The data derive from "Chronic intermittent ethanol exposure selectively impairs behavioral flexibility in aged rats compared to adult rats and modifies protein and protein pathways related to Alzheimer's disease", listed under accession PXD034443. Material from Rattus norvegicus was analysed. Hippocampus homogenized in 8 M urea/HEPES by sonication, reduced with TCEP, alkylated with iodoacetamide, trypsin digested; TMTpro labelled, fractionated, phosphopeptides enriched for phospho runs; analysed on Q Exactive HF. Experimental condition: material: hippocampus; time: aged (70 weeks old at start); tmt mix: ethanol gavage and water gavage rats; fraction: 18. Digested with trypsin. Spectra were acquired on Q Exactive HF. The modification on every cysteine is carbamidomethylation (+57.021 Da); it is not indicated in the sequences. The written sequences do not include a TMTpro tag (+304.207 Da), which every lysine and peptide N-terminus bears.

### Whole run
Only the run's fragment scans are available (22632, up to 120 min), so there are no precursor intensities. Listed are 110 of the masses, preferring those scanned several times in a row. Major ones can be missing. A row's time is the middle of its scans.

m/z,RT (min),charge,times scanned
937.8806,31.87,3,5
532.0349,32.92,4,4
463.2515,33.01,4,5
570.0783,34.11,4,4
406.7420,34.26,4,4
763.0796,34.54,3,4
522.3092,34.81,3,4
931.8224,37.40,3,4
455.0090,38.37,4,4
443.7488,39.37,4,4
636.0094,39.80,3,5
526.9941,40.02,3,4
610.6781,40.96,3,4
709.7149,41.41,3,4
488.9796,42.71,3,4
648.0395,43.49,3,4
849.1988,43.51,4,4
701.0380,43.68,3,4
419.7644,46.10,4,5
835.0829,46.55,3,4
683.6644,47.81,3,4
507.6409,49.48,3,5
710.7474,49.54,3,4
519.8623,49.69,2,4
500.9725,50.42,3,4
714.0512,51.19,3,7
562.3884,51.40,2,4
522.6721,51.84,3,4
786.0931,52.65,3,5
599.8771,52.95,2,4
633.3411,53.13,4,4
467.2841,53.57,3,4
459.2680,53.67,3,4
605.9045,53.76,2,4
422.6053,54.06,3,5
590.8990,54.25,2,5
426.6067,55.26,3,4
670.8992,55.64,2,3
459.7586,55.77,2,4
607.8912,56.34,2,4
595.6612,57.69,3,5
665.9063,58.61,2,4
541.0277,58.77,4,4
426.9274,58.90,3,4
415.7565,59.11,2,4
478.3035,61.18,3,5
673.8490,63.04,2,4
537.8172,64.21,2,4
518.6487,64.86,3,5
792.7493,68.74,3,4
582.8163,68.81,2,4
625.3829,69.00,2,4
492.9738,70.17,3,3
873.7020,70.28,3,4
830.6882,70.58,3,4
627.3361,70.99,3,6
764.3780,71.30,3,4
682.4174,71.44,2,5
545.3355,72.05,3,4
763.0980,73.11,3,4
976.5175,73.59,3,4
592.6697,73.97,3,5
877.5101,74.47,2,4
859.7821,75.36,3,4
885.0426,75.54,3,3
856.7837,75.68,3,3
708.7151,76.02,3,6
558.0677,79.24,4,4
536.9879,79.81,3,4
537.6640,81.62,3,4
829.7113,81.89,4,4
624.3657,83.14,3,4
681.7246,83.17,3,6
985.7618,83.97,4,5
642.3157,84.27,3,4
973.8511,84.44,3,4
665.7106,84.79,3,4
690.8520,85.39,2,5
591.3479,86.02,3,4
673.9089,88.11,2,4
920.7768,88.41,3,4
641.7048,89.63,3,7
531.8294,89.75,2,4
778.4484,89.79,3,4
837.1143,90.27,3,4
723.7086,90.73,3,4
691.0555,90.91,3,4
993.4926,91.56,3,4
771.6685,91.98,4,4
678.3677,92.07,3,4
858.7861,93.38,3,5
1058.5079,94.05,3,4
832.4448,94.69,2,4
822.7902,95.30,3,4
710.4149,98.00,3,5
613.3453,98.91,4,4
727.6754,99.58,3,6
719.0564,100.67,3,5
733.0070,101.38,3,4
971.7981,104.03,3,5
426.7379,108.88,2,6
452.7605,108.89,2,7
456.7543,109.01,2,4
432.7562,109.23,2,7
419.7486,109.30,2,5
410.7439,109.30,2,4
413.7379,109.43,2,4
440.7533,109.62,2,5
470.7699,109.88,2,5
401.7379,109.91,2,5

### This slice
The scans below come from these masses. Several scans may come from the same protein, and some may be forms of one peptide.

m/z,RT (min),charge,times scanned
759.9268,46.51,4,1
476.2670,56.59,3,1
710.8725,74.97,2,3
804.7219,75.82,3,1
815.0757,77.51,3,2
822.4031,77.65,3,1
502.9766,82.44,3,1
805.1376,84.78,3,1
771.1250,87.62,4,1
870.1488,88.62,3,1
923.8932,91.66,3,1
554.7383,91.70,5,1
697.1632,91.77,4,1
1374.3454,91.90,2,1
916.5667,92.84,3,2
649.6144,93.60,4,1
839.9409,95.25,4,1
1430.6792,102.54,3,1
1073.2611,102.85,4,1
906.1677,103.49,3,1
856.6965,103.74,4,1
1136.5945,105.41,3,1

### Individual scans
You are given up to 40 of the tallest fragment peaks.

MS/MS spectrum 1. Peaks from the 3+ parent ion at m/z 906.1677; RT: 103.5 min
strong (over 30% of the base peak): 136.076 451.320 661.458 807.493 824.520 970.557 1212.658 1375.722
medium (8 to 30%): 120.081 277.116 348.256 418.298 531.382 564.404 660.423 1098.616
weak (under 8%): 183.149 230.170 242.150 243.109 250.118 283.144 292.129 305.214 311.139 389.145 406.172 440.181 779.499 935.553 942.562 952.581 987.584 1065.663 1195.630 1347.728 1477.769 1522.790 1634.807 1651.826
Fragment annotation:
mz,ion
451.320,y1
564.404,y2
661.458,y3
824.520,y4
952.581,y5
1065.663,y6
418.298,b1
531.382,b2
660.423,b3
807.493,b4
970.557,b5
1098.616,b6
1212.658,b7
1375.722,b8
1522.790,b9
1651.826,b10
935.553,y5-NH3
1195.630,b7-NH3
1634.807,b10-NH3
779.499,a4
942.562,a5
1347.728,a8
242.150,int IQ
243.109,int QN
277.116,int EF
283.144,int FY-CO
292.129,int YQ
311.139,int FY
406.172,int YQN
440.181,int EFY
120.081,F immonium
136.076,Y immonium
305.214,intact tag
Likeliest peptide: LLEFYQNYFEIQYPLK
Estimated probability: 99%
Source protein: Leucyl-cystinyl aminopeptidase (Lnpep, P97629)

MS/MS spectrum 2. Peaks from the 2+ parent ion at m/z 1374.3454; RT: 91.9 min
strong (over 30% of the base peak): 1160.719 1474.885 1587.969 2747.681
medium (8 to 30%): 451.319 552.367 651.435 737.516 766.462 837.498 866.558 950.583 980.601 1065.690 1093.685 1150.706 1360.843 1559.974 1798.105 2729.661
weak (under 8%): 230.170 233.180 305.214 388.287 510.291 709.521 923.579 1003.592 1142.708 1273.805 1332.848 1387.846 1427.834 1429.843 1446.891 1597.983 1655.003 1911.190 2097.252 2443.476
Fragment annotation:
mz,ion
451.319,y1
552.367,y2
651.435,y3
766.462,y4
837.498,y5
950.583,y6
1160.719,y8
1273.805,y9
1387.846,y10
1597.983,y12
1655.003,y13
737.516,b1
866.558,b2
923.579,b3
980.601,b4
1093.685,b5
1150.706,b6
1360.843,b8
1474.885,b9
1587.969,b10
1798.105,b12
1911.190,b13
2097.252,b15
1142.708,y8-H2O
709.521,a1
1065.690,a5
1332.848,a8
1446.891,a9
1559.974,a10
2747.681,prec
510.291,int PLLAD
305.214,intact tag
Likeliest peptide: KEGGLGPLNIPLLADVTK
Estimated probability: 99%
Source protein: Peroxiredoxin-2 (Prdx2, P35704)

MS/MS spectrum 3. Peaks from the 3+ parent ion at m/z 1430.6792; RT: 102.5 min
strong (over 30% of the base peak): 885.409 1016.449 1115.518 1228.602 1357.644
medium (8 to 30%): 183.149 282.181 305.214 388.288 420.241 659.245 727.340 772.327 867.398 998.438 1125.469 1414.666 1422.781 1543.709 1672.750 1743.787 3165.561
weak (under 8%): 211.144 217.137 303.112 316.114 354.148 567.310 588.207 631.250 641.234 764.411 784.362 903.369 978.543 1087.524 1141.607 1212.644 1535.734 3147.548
Fragment annotation:
mz,ion
354.148,y3
1125.469,y11
420.241,b1
567.310,b2
727.340,b3
784.362,b4
885.409,b5
1016.449,b6
1115.518,b7
1228.602,b8
1357.644,b9
1414.666,b10
1543.709,b11
1672.750,b12
1743.787,b13
3165.561,b23
867.398,b5-H2O
998.438,b6-H2O
3147.548,b23-H2O
1087.524,a7
183.149,int PI-CO
211.144,int PI
282.181,int API
303.112,int CAA
316.114,int EGE
588.207,int PDGSCA
764.411,int DDTK
305.214,intact tag
Likeliest peptide: DFCGTMVIEGEEAPIAYTLDDTKPDGSCAAIMGF
Estimated probability: 90%
Source protein: Amine oxidase [flavin-containing] B (Maob, P19643)

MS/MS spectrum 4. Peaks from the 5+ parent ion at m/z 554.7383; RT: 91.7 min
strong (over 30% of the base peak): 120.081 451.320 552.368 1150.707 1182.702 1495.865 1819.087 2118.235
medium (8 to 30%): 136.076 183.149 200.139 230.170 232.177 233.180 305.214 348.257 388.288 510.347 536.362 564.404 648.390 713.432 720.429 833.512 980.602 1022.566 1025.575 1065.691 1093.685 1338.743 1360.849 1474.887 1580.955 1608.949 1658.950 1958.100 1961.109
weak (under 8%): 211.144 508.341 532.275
Fragment annotation:
mz,ion
451.320,y1
552.368,y2
1182.702,y8
980.602,b4
1093.685,b5
1150.707,b6
1360.849,b8
1474.887,b9
1065.691,a5
183.149,int PL-CO
211.144,int PL
532.275,int PLLAD[+21.9819]
305.214,intact tag
Likeliest peptide: KEGGLGPLNIPLLADVTK plus a sodium ion in place of a proton (+21.982 Da), site not determined
Estimated probability: 40%
Source protein: Peroxiredoxin-2 (Prdx2, P35704), if the peptide is right

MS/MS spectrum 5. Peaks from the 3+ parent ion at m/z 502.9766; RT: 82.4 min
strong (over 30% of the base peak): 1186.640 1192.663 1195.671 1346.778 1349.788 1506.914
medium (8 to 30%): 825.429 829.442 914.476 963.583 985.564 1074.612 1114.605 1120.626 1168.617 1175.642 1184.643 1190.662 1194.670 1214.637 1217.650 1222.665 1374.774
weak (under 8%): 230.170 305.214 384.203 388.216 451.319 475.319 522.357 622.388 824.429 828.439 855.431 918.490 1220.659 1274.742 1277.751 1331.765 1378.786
Fragment annotation:
mz,ion
451.319,y1
522.357,y2
475.319,b2
622.388,b3
985.564,b6
1506.914,prec
305.214,intact tag
Likeliest peptide: GLFIIDAK and a sodium ion in place of a proton (+21.982 Da), position not fixed by the fragments
Estimated probability: 40%
Source protein: Peroxiredoxin-2 (Prdx2, P35704), if the peptide is right

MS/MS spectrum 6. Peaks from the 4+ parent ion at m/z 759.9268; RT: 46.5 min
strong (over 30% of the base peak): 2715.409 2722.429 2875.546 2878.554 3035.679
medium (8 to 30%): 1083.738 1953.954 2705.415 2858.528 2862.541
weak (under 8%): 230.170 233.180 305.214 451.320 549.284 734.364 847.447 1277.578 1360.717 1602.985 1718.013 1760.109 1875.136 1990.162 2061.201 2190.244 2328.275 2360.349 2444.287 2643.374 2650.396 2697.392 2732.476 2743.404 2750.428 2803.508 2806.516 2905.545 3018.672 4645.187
Fragment annotation:
mz,ion
451.320,y1
1083.738,y4
1760.109,y7
1875.136,y8
1990.162,y9
2061.201,y10
2190.244,y11
2360.349,y13
549.284,b2
734.364,b4
847.447,b5
1277.578,b9
1953.954,b12
305.214,intact tag
Likeliest peptide: EDQGLEADDEKDSLKK
Estimated probability: 90%
Source protein: RAB GTPase activating protein 1-like (Rabgap1l, A0A8I6AXS5)

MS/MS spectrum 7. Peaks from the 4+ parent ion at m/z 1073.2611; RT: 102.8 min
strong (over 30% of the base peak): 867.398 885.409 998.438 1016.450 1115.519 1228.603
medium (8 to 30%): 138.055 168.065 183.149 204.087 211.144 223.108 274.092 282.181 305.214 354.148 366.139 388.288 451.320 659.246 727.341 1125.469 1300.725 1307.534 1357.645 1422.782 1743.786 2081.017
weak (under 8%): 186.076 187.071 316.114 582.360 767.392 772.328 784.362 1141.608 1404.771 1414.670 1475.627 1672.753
The same neutral mass as scan 3, at another charge and at about the same time. The peaks in common include that scan's b7, b8, b9, b10, b12, b13, y3 and y11.
Fragment annotation:
mz,ion
223.108,y2
354.148,y3
1125.469,y11
727.341,b3
784.362,b4
885.409,b5
1016.450,b6
1115.519,b7
1228.603,b8
1357.645,b9
1414.670,b10
1672.753,b12
1743.786,b13
867.398,b5-H2O
998.438,b6-H2O
183.149,int PI-CO
187.071,int EG
211.144,int PI
282.181,int API
316.114,int EGE
305.214,intact tag
Likeliest peptide: DFCGTMVIEGEEAPIAYTLDDTKPDGSCAAIMGF
Estimated probability: 90%
Source protein: Amine oxidase [flavin-containing] B (Maob, P19643)

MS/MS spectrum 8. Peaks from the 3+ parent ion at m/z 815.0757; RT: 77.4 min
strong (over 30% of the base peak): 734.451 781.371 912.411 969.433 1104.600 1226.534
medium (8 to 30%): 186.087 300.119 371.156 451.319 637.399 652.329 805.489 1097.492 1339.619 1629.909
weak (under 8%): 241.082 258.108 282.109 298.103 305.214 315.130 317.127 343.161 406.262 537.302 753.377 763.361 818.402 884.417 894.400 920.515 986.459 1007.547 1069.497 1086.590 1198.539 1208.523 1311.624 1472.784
Fragment annotation:
mz,ion
451.319,y1
637.399,y2
734.451,y3
805.489,y4
920.515,y5
1007.547,y6
1104.600,y7
406.262,b1
537.302,b2
652.329,b3
781.371,b4
912.411,b5
969.433,b6
1097.492,b7
1226.534,b8
1339.619,b9
1086.590,y7-H2O
763.361,b4-H2O
894.400,b5-H2O
1208.523,b8-H2O
753.377,a4
884.417,a5
1069.497,a7
1198.539,a8
1311.624,a9
186.087,int GQ
258.108,int QE
282.109,int PSD-H2O
300.119,int PSD
315.130,int GQE
317.127,int MGQ
371.156,int PSDA
305.214,intact tag
Likeliest peptide: TMDEMGQEIPSDAPWK
Estimated probability: 99%
Source protein: Amine oxidase [flavin-containing] B (Maob, P19643)

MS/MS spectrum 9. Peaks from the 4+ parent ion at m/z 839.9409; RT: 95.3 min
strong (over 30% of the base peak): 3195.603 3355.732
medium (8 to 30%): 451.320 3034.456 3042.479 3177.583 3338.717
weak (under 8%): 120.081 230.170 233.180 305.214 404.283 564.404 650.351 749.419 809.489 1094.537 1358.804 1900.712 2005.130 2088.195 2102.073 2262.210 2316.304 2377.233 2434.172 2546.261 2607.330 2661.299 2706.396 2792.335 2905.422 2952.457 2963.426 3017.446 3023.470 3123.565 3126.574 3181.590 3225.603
Fragment annotation:
mz,ion
451.320,y1
564.404,y2
809.489,y4
2005.130,y11
404.283,b1
650.351,b3
749.419,b4
1094.537,b7
305.214,intact tag
Likeliest peptide: VMDVTEDEEEEIKQEINMLK with a sodium ion in place of a proton (+21.982 Da) (unlocalised)
Estimated probability: 40%
Source protein: Misshapen-like kinase 1 (Mink1, F1LP90), if the peptide is right

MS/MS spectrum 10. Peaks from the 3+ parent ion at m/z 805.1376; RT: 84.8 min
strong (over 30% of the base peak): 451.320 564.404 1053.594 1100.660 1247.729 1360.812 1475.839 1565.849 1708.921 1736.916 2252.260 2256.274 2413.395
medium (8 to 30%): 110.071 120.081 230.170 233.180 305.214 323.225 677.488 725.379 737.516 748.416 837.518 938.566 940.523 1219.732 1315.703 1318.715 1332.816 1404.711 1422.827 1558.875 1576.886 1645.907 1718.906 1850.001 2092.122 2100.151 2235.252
Fragment annotation:
mz,ion
451.320,y1
564.404,y2
677.488,y3
837.518,y4
938.566,y5
1053.594,y6
737.516,b1
1100.660,b4
1247.729,b5
1360.812,b6
1475.839,b7
1576.886,b8
1736.916,b9
1850.001,b10
1558.875,b8-H2O
1718.906,b9-H2O
1219.732,a5
1332.816,a6
1708.921,a9
2413.395,prec
120.081,F immonium
305.214,intact tag
Likeliest peptide: KFTDFIDTCLIK
Estimated probability: 99%
Source protein: Misshapen-like kinase 1 (Mink1, F1LP90)

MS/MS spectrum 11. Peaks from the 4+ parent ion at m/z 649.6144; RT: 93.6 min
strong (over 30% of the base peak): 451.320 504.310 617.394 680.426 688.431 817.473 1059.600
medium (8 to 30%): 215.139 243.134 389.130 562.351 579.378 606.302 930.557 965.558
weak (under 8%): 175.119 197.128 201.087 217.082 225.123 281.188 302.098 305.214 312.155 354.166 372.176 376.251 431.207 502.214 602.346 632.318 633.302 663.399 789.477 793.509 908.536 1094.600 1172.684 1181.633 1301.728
Fragment annotation:
mz,ion
451.320,y1
579.378,y2
680.426,y3
793.509,y4
908.536,y5
965.558,y6
1094.600,y7
1181.633,y8
376.251,b1
504.310,b2
617.394,b3
688.431,b4
817.473,b5
930.557,b6
1059.600,b7
1172.684,b8
1301.728,b9
562.351,y2-NH3
663.399,y3-NH3
789.477,a5
197.128,int IT-H2O
201.087,int AE
215.139,int IT
217.082,int SE
225.123,int EL-H2O
243.134,int EL
302.098,int EGD
354.166,int ELE-H2O
372.176,int ELE
389.130,int SEGD
305.214,intact tag
Likeliest peptide: AQLAELELELSEGDITQK
Estimated probability: 99%
Source protein: Disco-interacting protein 2 homolog B (Dip2b, A0ABK0M0J6)

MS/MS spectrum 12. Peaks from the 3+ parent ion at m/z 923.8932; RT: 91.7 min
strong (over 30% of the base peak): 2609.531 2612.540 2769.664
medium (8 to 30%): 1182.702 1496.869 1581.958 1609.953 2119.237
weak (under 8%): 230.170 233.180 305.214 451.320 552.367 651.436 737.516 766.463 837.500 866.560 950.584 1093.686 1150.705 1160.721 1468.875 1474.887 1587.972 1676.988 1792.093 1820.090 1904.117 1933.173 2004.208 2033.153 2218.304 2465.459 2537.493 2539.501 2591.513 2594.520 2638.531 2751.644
Fragment annotation: no assignments
Likeliest peptide: no confident match

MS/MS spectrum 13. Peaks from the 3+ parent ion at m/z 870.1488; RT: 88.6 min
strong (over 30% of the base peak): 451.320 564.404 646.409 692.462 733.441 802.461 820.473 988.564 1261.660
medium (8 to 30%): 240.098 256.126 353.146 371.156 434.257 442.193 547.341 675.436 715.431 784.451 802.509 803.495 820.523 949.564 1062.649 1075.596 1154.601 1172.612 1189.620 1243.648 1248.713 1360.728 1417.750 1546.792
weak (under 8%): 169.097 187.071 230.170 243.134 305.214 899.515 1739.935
Fragment annotation:
mz,ion
451.320,y1
564.404,y2
692.462,y3
820.523,y4
949.564,y5
1062.649,y6
1248.713,y8
434.257,b1
547.341,b2
646.409,b3
733.441,b4
820.473,b5
988.564,b7
1075.596,b8
1261.660,b10
1360.728,b11
1417.750,b12
1546.792,b13
675.436,y3-NH3
802.509,y4-H2O
803.495,y4-NH3
715.431,b4-H2O
802.461,b5-H2O
899.515,b6-H2O
1172.612,b9-H2O
1243.648,b10-H2O
169.097,int PA
187.071,int DA
243.134,int EL
371.156,int PASD
442.193,int PASDA
305.214,intact tag
Likeliest peptide: EIVSSPASDAVGELEQQLK
Estimated probability: 99%
Source protein: Hook microtubule-tethering protein 1 (Hook1, A0ABK0LH30)

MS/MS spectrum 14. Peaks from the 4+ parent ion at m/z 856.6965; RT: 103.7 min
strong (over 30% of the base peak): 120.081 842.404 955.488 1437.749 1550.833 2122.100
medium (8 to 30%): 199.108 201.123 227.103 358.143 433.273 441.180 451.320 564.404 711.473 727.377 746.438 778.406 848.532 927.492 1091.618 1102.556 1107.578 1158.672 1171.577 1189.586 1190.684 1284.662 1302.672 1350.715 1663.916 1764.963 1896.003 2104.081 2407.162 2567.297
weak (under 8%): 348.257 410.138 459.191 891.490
Fragment annotation:
mz,ion
451.320,y1
564.404,y2
711.473,y3
848.532,y4
1091.618,y6
1190.684,y7
1350.715,y8
1437.749,y9
1550.833,y10
1663.916,y11
1764.963,y12
1896.003,y13
2122.100,y15
433.273,b1
727.377,b3
842.404,b4
955.488,b5
1102.556,b6
1189.586,b7
1302.672,b8
2104.081,y15-H2O
778.406,b4-CH4SO
891.490,b5-CH4SO
1171.577,b7-H2O
1284.662,b8-H2O
927.492,a5
199.108,int PE-CO
201.123,int SL
227.103,int PE
358.143,int PEM
410.138,int FM[+15.9949]D
459.191,int PEMT
120.081,F immonium
Likeliest peptide: QFM[+15.9949]DIFSLPEMTLLSCVNEHFLK
Estimated probability: 99%
Source protein: 5'-nucleotidase domain containing 3 (Nt5dc3, D3ZAI6)

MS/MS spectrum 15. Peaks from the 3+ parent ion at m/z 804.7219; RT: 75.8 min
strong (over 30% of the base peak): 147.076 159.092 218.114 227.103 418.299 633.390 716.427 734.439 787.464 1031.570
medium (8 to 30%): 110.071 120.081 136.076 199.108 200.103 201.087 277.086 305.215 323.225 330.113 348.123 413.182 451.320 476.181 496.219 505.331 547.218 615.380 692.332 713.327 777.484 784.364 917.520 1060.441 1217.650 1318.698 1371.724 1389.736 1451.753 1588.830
Fragment annotation:
mz,ion
147.076,y1
218.114,y2
418.299,b1
505.331,b2
633.390,b3
734.439,b4
1031.570,b7
1217.650,b8
1318.698,b9
1389.736,b10
1588.830,b12
200.103,y2-H2O
201.087,y2-NH3
348.123,y3-NH3
476.181,y4-NH3
547.218,y5-NH3
615.380,b3-H2O
716.427,b4-H2O
787.464,b5-H2O
1371.724,b10-H2O
199.108,int PE-CO
227.103,int PE
413.182,int PEW
713.327,int PEWTAQ
159.092,W immonium
305.215,intact tag
Likeliest peptide: ISQTAPEWTAQAMEAQM[+15.9949]AQ
Estimated probability: 99%
Source protein: COP9 signalosome complex subunit 4 (Cops4, Q68FS2)

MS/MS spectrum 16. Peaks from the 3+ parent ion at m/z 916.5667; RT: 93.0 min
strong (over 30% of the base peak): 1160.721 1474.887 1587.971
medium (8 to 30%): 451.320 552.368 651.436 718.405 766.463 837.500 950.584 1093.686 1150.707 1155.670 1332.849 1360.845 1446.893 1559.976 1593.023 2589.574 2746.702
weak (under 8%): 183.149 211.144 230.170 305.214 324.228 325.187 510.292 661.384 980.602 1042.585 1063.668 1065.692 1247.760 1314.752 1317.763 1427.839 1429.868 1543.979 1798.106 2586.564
Same neutral mass as scan 2, in a different charge state. Shared peaks include scan 2's b12, y1, y2, y3, y4, y5, y6 and y8.
Fragment annotation:
mz,ion
451.320,y1
552.368,y2
651.436,y3
766.463,y4
837.500,y5
950.584,y6
1063.668,y7
1160.721,y8
980.602,b4
1093.686,b5
1150.707,b6
1247.760,b7
1360.845,b8
1474.887,b9
1587.971,b10
1798.106,b12
1065.692,a5
1332.849,a8
1446.893,a9
1559.976,a10
183.149,int PL-CO
211.144,int PL
324.228,int IPL
325.187,int PLN
510.292,int PLLAD
305.214,intact tag
Likeliest peptide: KEGGLGPLNIPLLADVTK
Estimated probability: 99%
Source protein: Peroxiredoxin-2 (Prdx2, P35704)

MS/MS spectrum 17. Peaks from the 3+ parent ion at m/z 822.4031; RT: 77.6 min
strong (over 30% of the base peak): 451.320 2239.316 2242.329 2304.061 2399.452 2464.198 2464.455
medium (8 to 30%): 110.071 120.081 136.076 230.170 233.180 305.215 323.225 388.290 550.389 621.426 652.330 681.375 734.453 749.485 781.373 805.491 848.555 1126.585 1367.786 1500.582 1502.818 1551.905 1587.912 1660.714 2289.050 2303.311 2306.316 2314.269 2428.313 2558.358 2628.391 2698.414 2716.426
Fragment annotation:
mz,ion
451.320,y1
734.453,y3
805.491,y4
1126.585,y7
652.330,b3
781.373,b4
1660.714,b12
305.215,intact tag
Likeliest peptide: TMDEMGQEIPSDAPWK and a sodium ion in place of a proton (+21.982 Da), position not fixed by the fragments
Estimated probability: 40%
Source protein: Amine oxidase [flavin-containing] B (Maob, P19643), if the peptide is right

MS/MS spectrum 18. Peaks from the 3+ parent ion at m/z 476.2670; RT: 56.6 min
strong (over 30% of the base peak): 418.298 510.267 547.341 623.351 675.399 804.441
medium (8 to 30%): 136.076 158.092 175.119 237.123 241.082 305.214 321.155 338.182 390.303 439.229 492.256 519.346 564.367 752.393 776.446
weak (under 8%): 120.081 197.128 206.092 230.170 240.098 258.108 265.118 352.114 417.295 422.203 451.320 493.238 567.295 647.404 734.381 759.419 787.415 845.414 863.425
Fragment annotation:
mz,ion
175.119,y1
338.182,y2
439.229,y3
510.267,y4
623.351,y5
752.393,y6
418.298,b1
547.341,b2
675.399,b3
804.441,b4
158.092,y1-NH3
321.155,y2-NH3
422.203,y3-NH3
492.256,y4-H2O
493.238,y4-NH3
734.381,y6-H2O
863.425,y7-NH3
787.415,b4-NH3
390.303,a1
519.346,a2
647.404,a3
776.446,a4
237.123,int TY-CO
240.098,int EQ-H2O
258.108,int EQ
265.118,int TY
136.076,Y immonium
305.214,intact tag
Likeliest peptide: LEQEIATYR
Estimated probability: 99%
Source protein: Keratin, type I cytoskeletal 16 (KRT16, P08779, Homo sapiens) (or a close relative), a common contaminant

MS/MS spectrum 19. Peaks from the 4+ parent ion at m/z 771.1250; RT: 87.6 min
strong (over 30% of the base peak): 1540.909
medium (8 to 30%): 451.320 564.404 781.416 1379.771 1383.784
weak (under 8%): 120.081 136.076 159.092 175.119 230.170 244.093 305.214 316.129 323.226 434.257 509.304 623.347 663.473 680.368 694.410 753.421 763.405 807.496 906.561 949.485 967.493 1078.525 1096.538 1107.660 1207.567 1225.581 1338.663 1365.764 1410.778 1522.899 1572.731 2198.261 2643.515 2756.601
Fragment annotation:
mz,ion
451.320,y1
564.404,y2
663.473,y3
906.561,y5
509.304,b2
623.347,b3
680.368,b4
781.416,b5
967.493,b6
1096.538,b7
1225.581,b8
1338.663,b9
763.405,b5-H2O
949.485,b6-H2O
1078.525,b7-H2O
1207.567,b8-H2O
753.421,a5
120.081,F immonium
159.092,W immonium
305.214,intact tag
Likeliest peptide: GFNGTWEELCNSSEMENEVLK
Estimated probability: 99%
Source protein: Fatty acid CoA ligase Acsl3 (Acsl3, Q63151)

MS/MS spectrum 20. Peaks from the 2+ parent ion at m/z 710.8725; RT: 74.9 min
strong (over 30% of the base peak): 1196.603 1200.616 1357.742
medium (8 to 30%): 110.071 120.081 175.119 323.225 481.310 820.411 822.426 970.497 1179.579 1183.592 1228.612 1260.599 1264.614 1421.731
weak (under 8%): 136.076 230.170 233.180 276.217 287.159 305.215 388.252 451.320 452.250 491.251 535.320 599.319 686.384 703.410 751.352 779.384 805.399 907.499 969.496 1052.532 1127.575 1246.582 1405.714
Fragment annotation:
mz,ion
175.119,y1
822.426,y8
969.496,y9
452.250,b1
599.319,b2
805.399,y8-NH3
535.320,b2-CH4SO
703.410,b4-CH4SO
907.499,b6-CH4SO
1228.612,b9-H2O
120.081,F immonium
305.215,intact tag
Likeliest peptide: M[+15.9949]FPAFGFGAR
Estimated probability: 90%
Source protein: Copine 4 (Cpne4, A0ABK0LVU1)

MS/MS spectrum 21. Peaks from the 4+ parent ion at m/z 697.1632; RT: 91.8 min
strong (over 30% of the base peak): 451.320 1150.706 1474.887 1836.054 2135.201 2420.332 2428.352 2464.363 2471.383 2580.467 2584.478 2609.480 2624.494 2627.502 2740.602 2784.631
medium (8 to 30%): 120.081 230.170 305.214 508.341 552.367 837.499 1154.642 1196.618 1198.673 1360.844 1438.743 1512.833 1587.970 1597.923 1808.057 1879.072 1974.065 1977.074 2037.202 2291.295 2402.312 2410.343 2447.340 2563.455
Fragment annotation: no assignments
Likeliest peptide: none found

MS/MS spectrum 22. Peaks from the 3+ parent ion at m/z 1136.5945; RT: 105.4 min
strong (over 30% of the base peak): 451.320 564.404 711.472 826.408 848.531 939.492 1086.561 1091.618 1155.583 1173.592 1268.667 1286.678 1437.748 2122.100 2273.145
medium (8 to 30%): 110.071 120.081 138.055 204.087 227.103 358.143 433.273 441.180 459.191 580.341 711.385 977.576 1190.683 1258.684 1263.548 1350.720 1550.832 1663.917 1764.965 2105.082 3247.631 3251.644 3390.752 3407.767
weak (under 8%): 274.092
Relative to scan 14, this peptide measures about 16.00 Da lighter. Recurring here: that scan's y6, y7, y8, y9, y10, y11, y12 and y15. Shifted by that mass: scan 14's b3 to 711.385, b4 to 826.408, b5 to 939.492, b6 to 1086.561, b7 to 1173.592.
Fragment annotation:
mz,ion
451.320,y1
564.404,y2
711.472,y3
848.531,y4
977.576,y5
1091.618,y6
1190.683,y7
1350.720,y8
1437.748,y9
1550.832,y10
1663.917,y11
1764.965,y12
2122.100,y15
433.273,b1
580.341,b2
711.385,b3
826.408,b4
939.492,b5
1086.561,b6
1173.592,b7
1286.678,b8
2105.082,y15-NH3
1155.583,b7-H2O
1268.667,b8-H2O
1258.684,a8
3407.767,prec
227.103,int PE
358.143,int PEM
459.191,int PEMT
110.071,H immonium
120.081,F immonium
Likeliest peptide: QFMDIFSLPEMTLLSCVNEHFLK
Estimated probability: 99%
Source protein: 5'-nucleotidase domain containing 3 (Nt5dc3, D3ZAI6)

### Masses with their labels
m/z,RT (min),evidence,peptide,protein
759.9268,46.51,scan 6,EDQGLEADDEKDSLKK,Rabgap1l
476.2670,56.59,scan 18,LEQEIATYR,"KRT16 of Homo sapiens (or a close relative), a contaminant"
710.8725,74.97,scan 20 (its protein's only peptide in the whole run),M[+15.9949]FPAFGFGAR,Cpne4 (rests on one peptide)
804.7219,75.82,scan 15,ISQTAPEWTAQAMEAQM[+15.9949]AQ,Cops4
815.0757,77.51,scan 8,TMDEMGQEIPSDAPWK,Maob
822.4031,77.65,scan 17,"TMDEMGQEIPSDAPWK plus a sodium ion in place of a proton (+21.982 Da), site not determined (only a guess)","Maob, if the peptide is right"
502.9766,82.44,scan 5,"GLFIIDAK and a sodium ion in place of a proton (+21.982 Da), position not fixed by the fragments (only a guess)","Prdx2, if the peptide is right"
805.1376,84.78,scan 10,KFTDFIDTCLIK,Mink1
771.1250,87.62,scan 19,GFNGTWEELCNSSEMENEVLK,Acsl3
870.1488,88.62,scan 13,EIVSSPASDAVGELEQQLK,Hook1
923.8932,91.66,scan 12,unlabelled,-
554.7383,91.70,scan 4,"KEGGLGPLNIPLLADVTK, carrying a sodium ion in place of a proton (+21.982 Da) at an undetermined site (only a guess)","Prdx2, if the peptide is right"
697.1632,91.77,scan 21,unlabelled,-
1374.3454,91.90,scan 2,KEGGLGPLNIPLLADVTK,Prdx2
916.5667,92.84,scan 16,KEGGLGPLNIPLLADVTK,Prdx2
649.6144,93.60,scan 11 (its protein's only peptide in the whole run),AQLAELELELSEGDITQK,Dip2b (rests on one peptide)
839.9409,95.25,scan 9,"VMDVTEDEEEEIKQEINMLK and a sodium ion in place of a proton (+21.982 Da), position not fixed by the fragments (only a guess)","Mink1, if the peptide is right"
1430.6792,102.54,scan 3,DFCGTMVIEGEEAPIAYTLDDTKPDGSCAAIMGF,Maob
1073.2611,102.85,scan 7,DFCGTMVIEGEEAPIAYTLDDTKPDGSCAAIMGF,Maob
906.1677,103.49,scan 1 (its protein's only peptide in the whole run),LLEFYQNYFEIQYPLK,Lnpep (rests on one peptide)
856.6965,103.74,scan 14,QFM[+15.9949]DIFSLPEMTLLSCVNEHFLK,Nt5dc3
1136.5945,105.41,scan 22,QFMDIFSLPEMTLLSCVNEHFLK,Nt5dc3

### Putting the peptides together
- Scans 3, 7 and 8: 2 peptides of Amine oxidase [flavin-containing] B (Maob, P19643). These scans cover residues 121-136 and 310-343 of its 520 residues. Scan 17 may belong here too.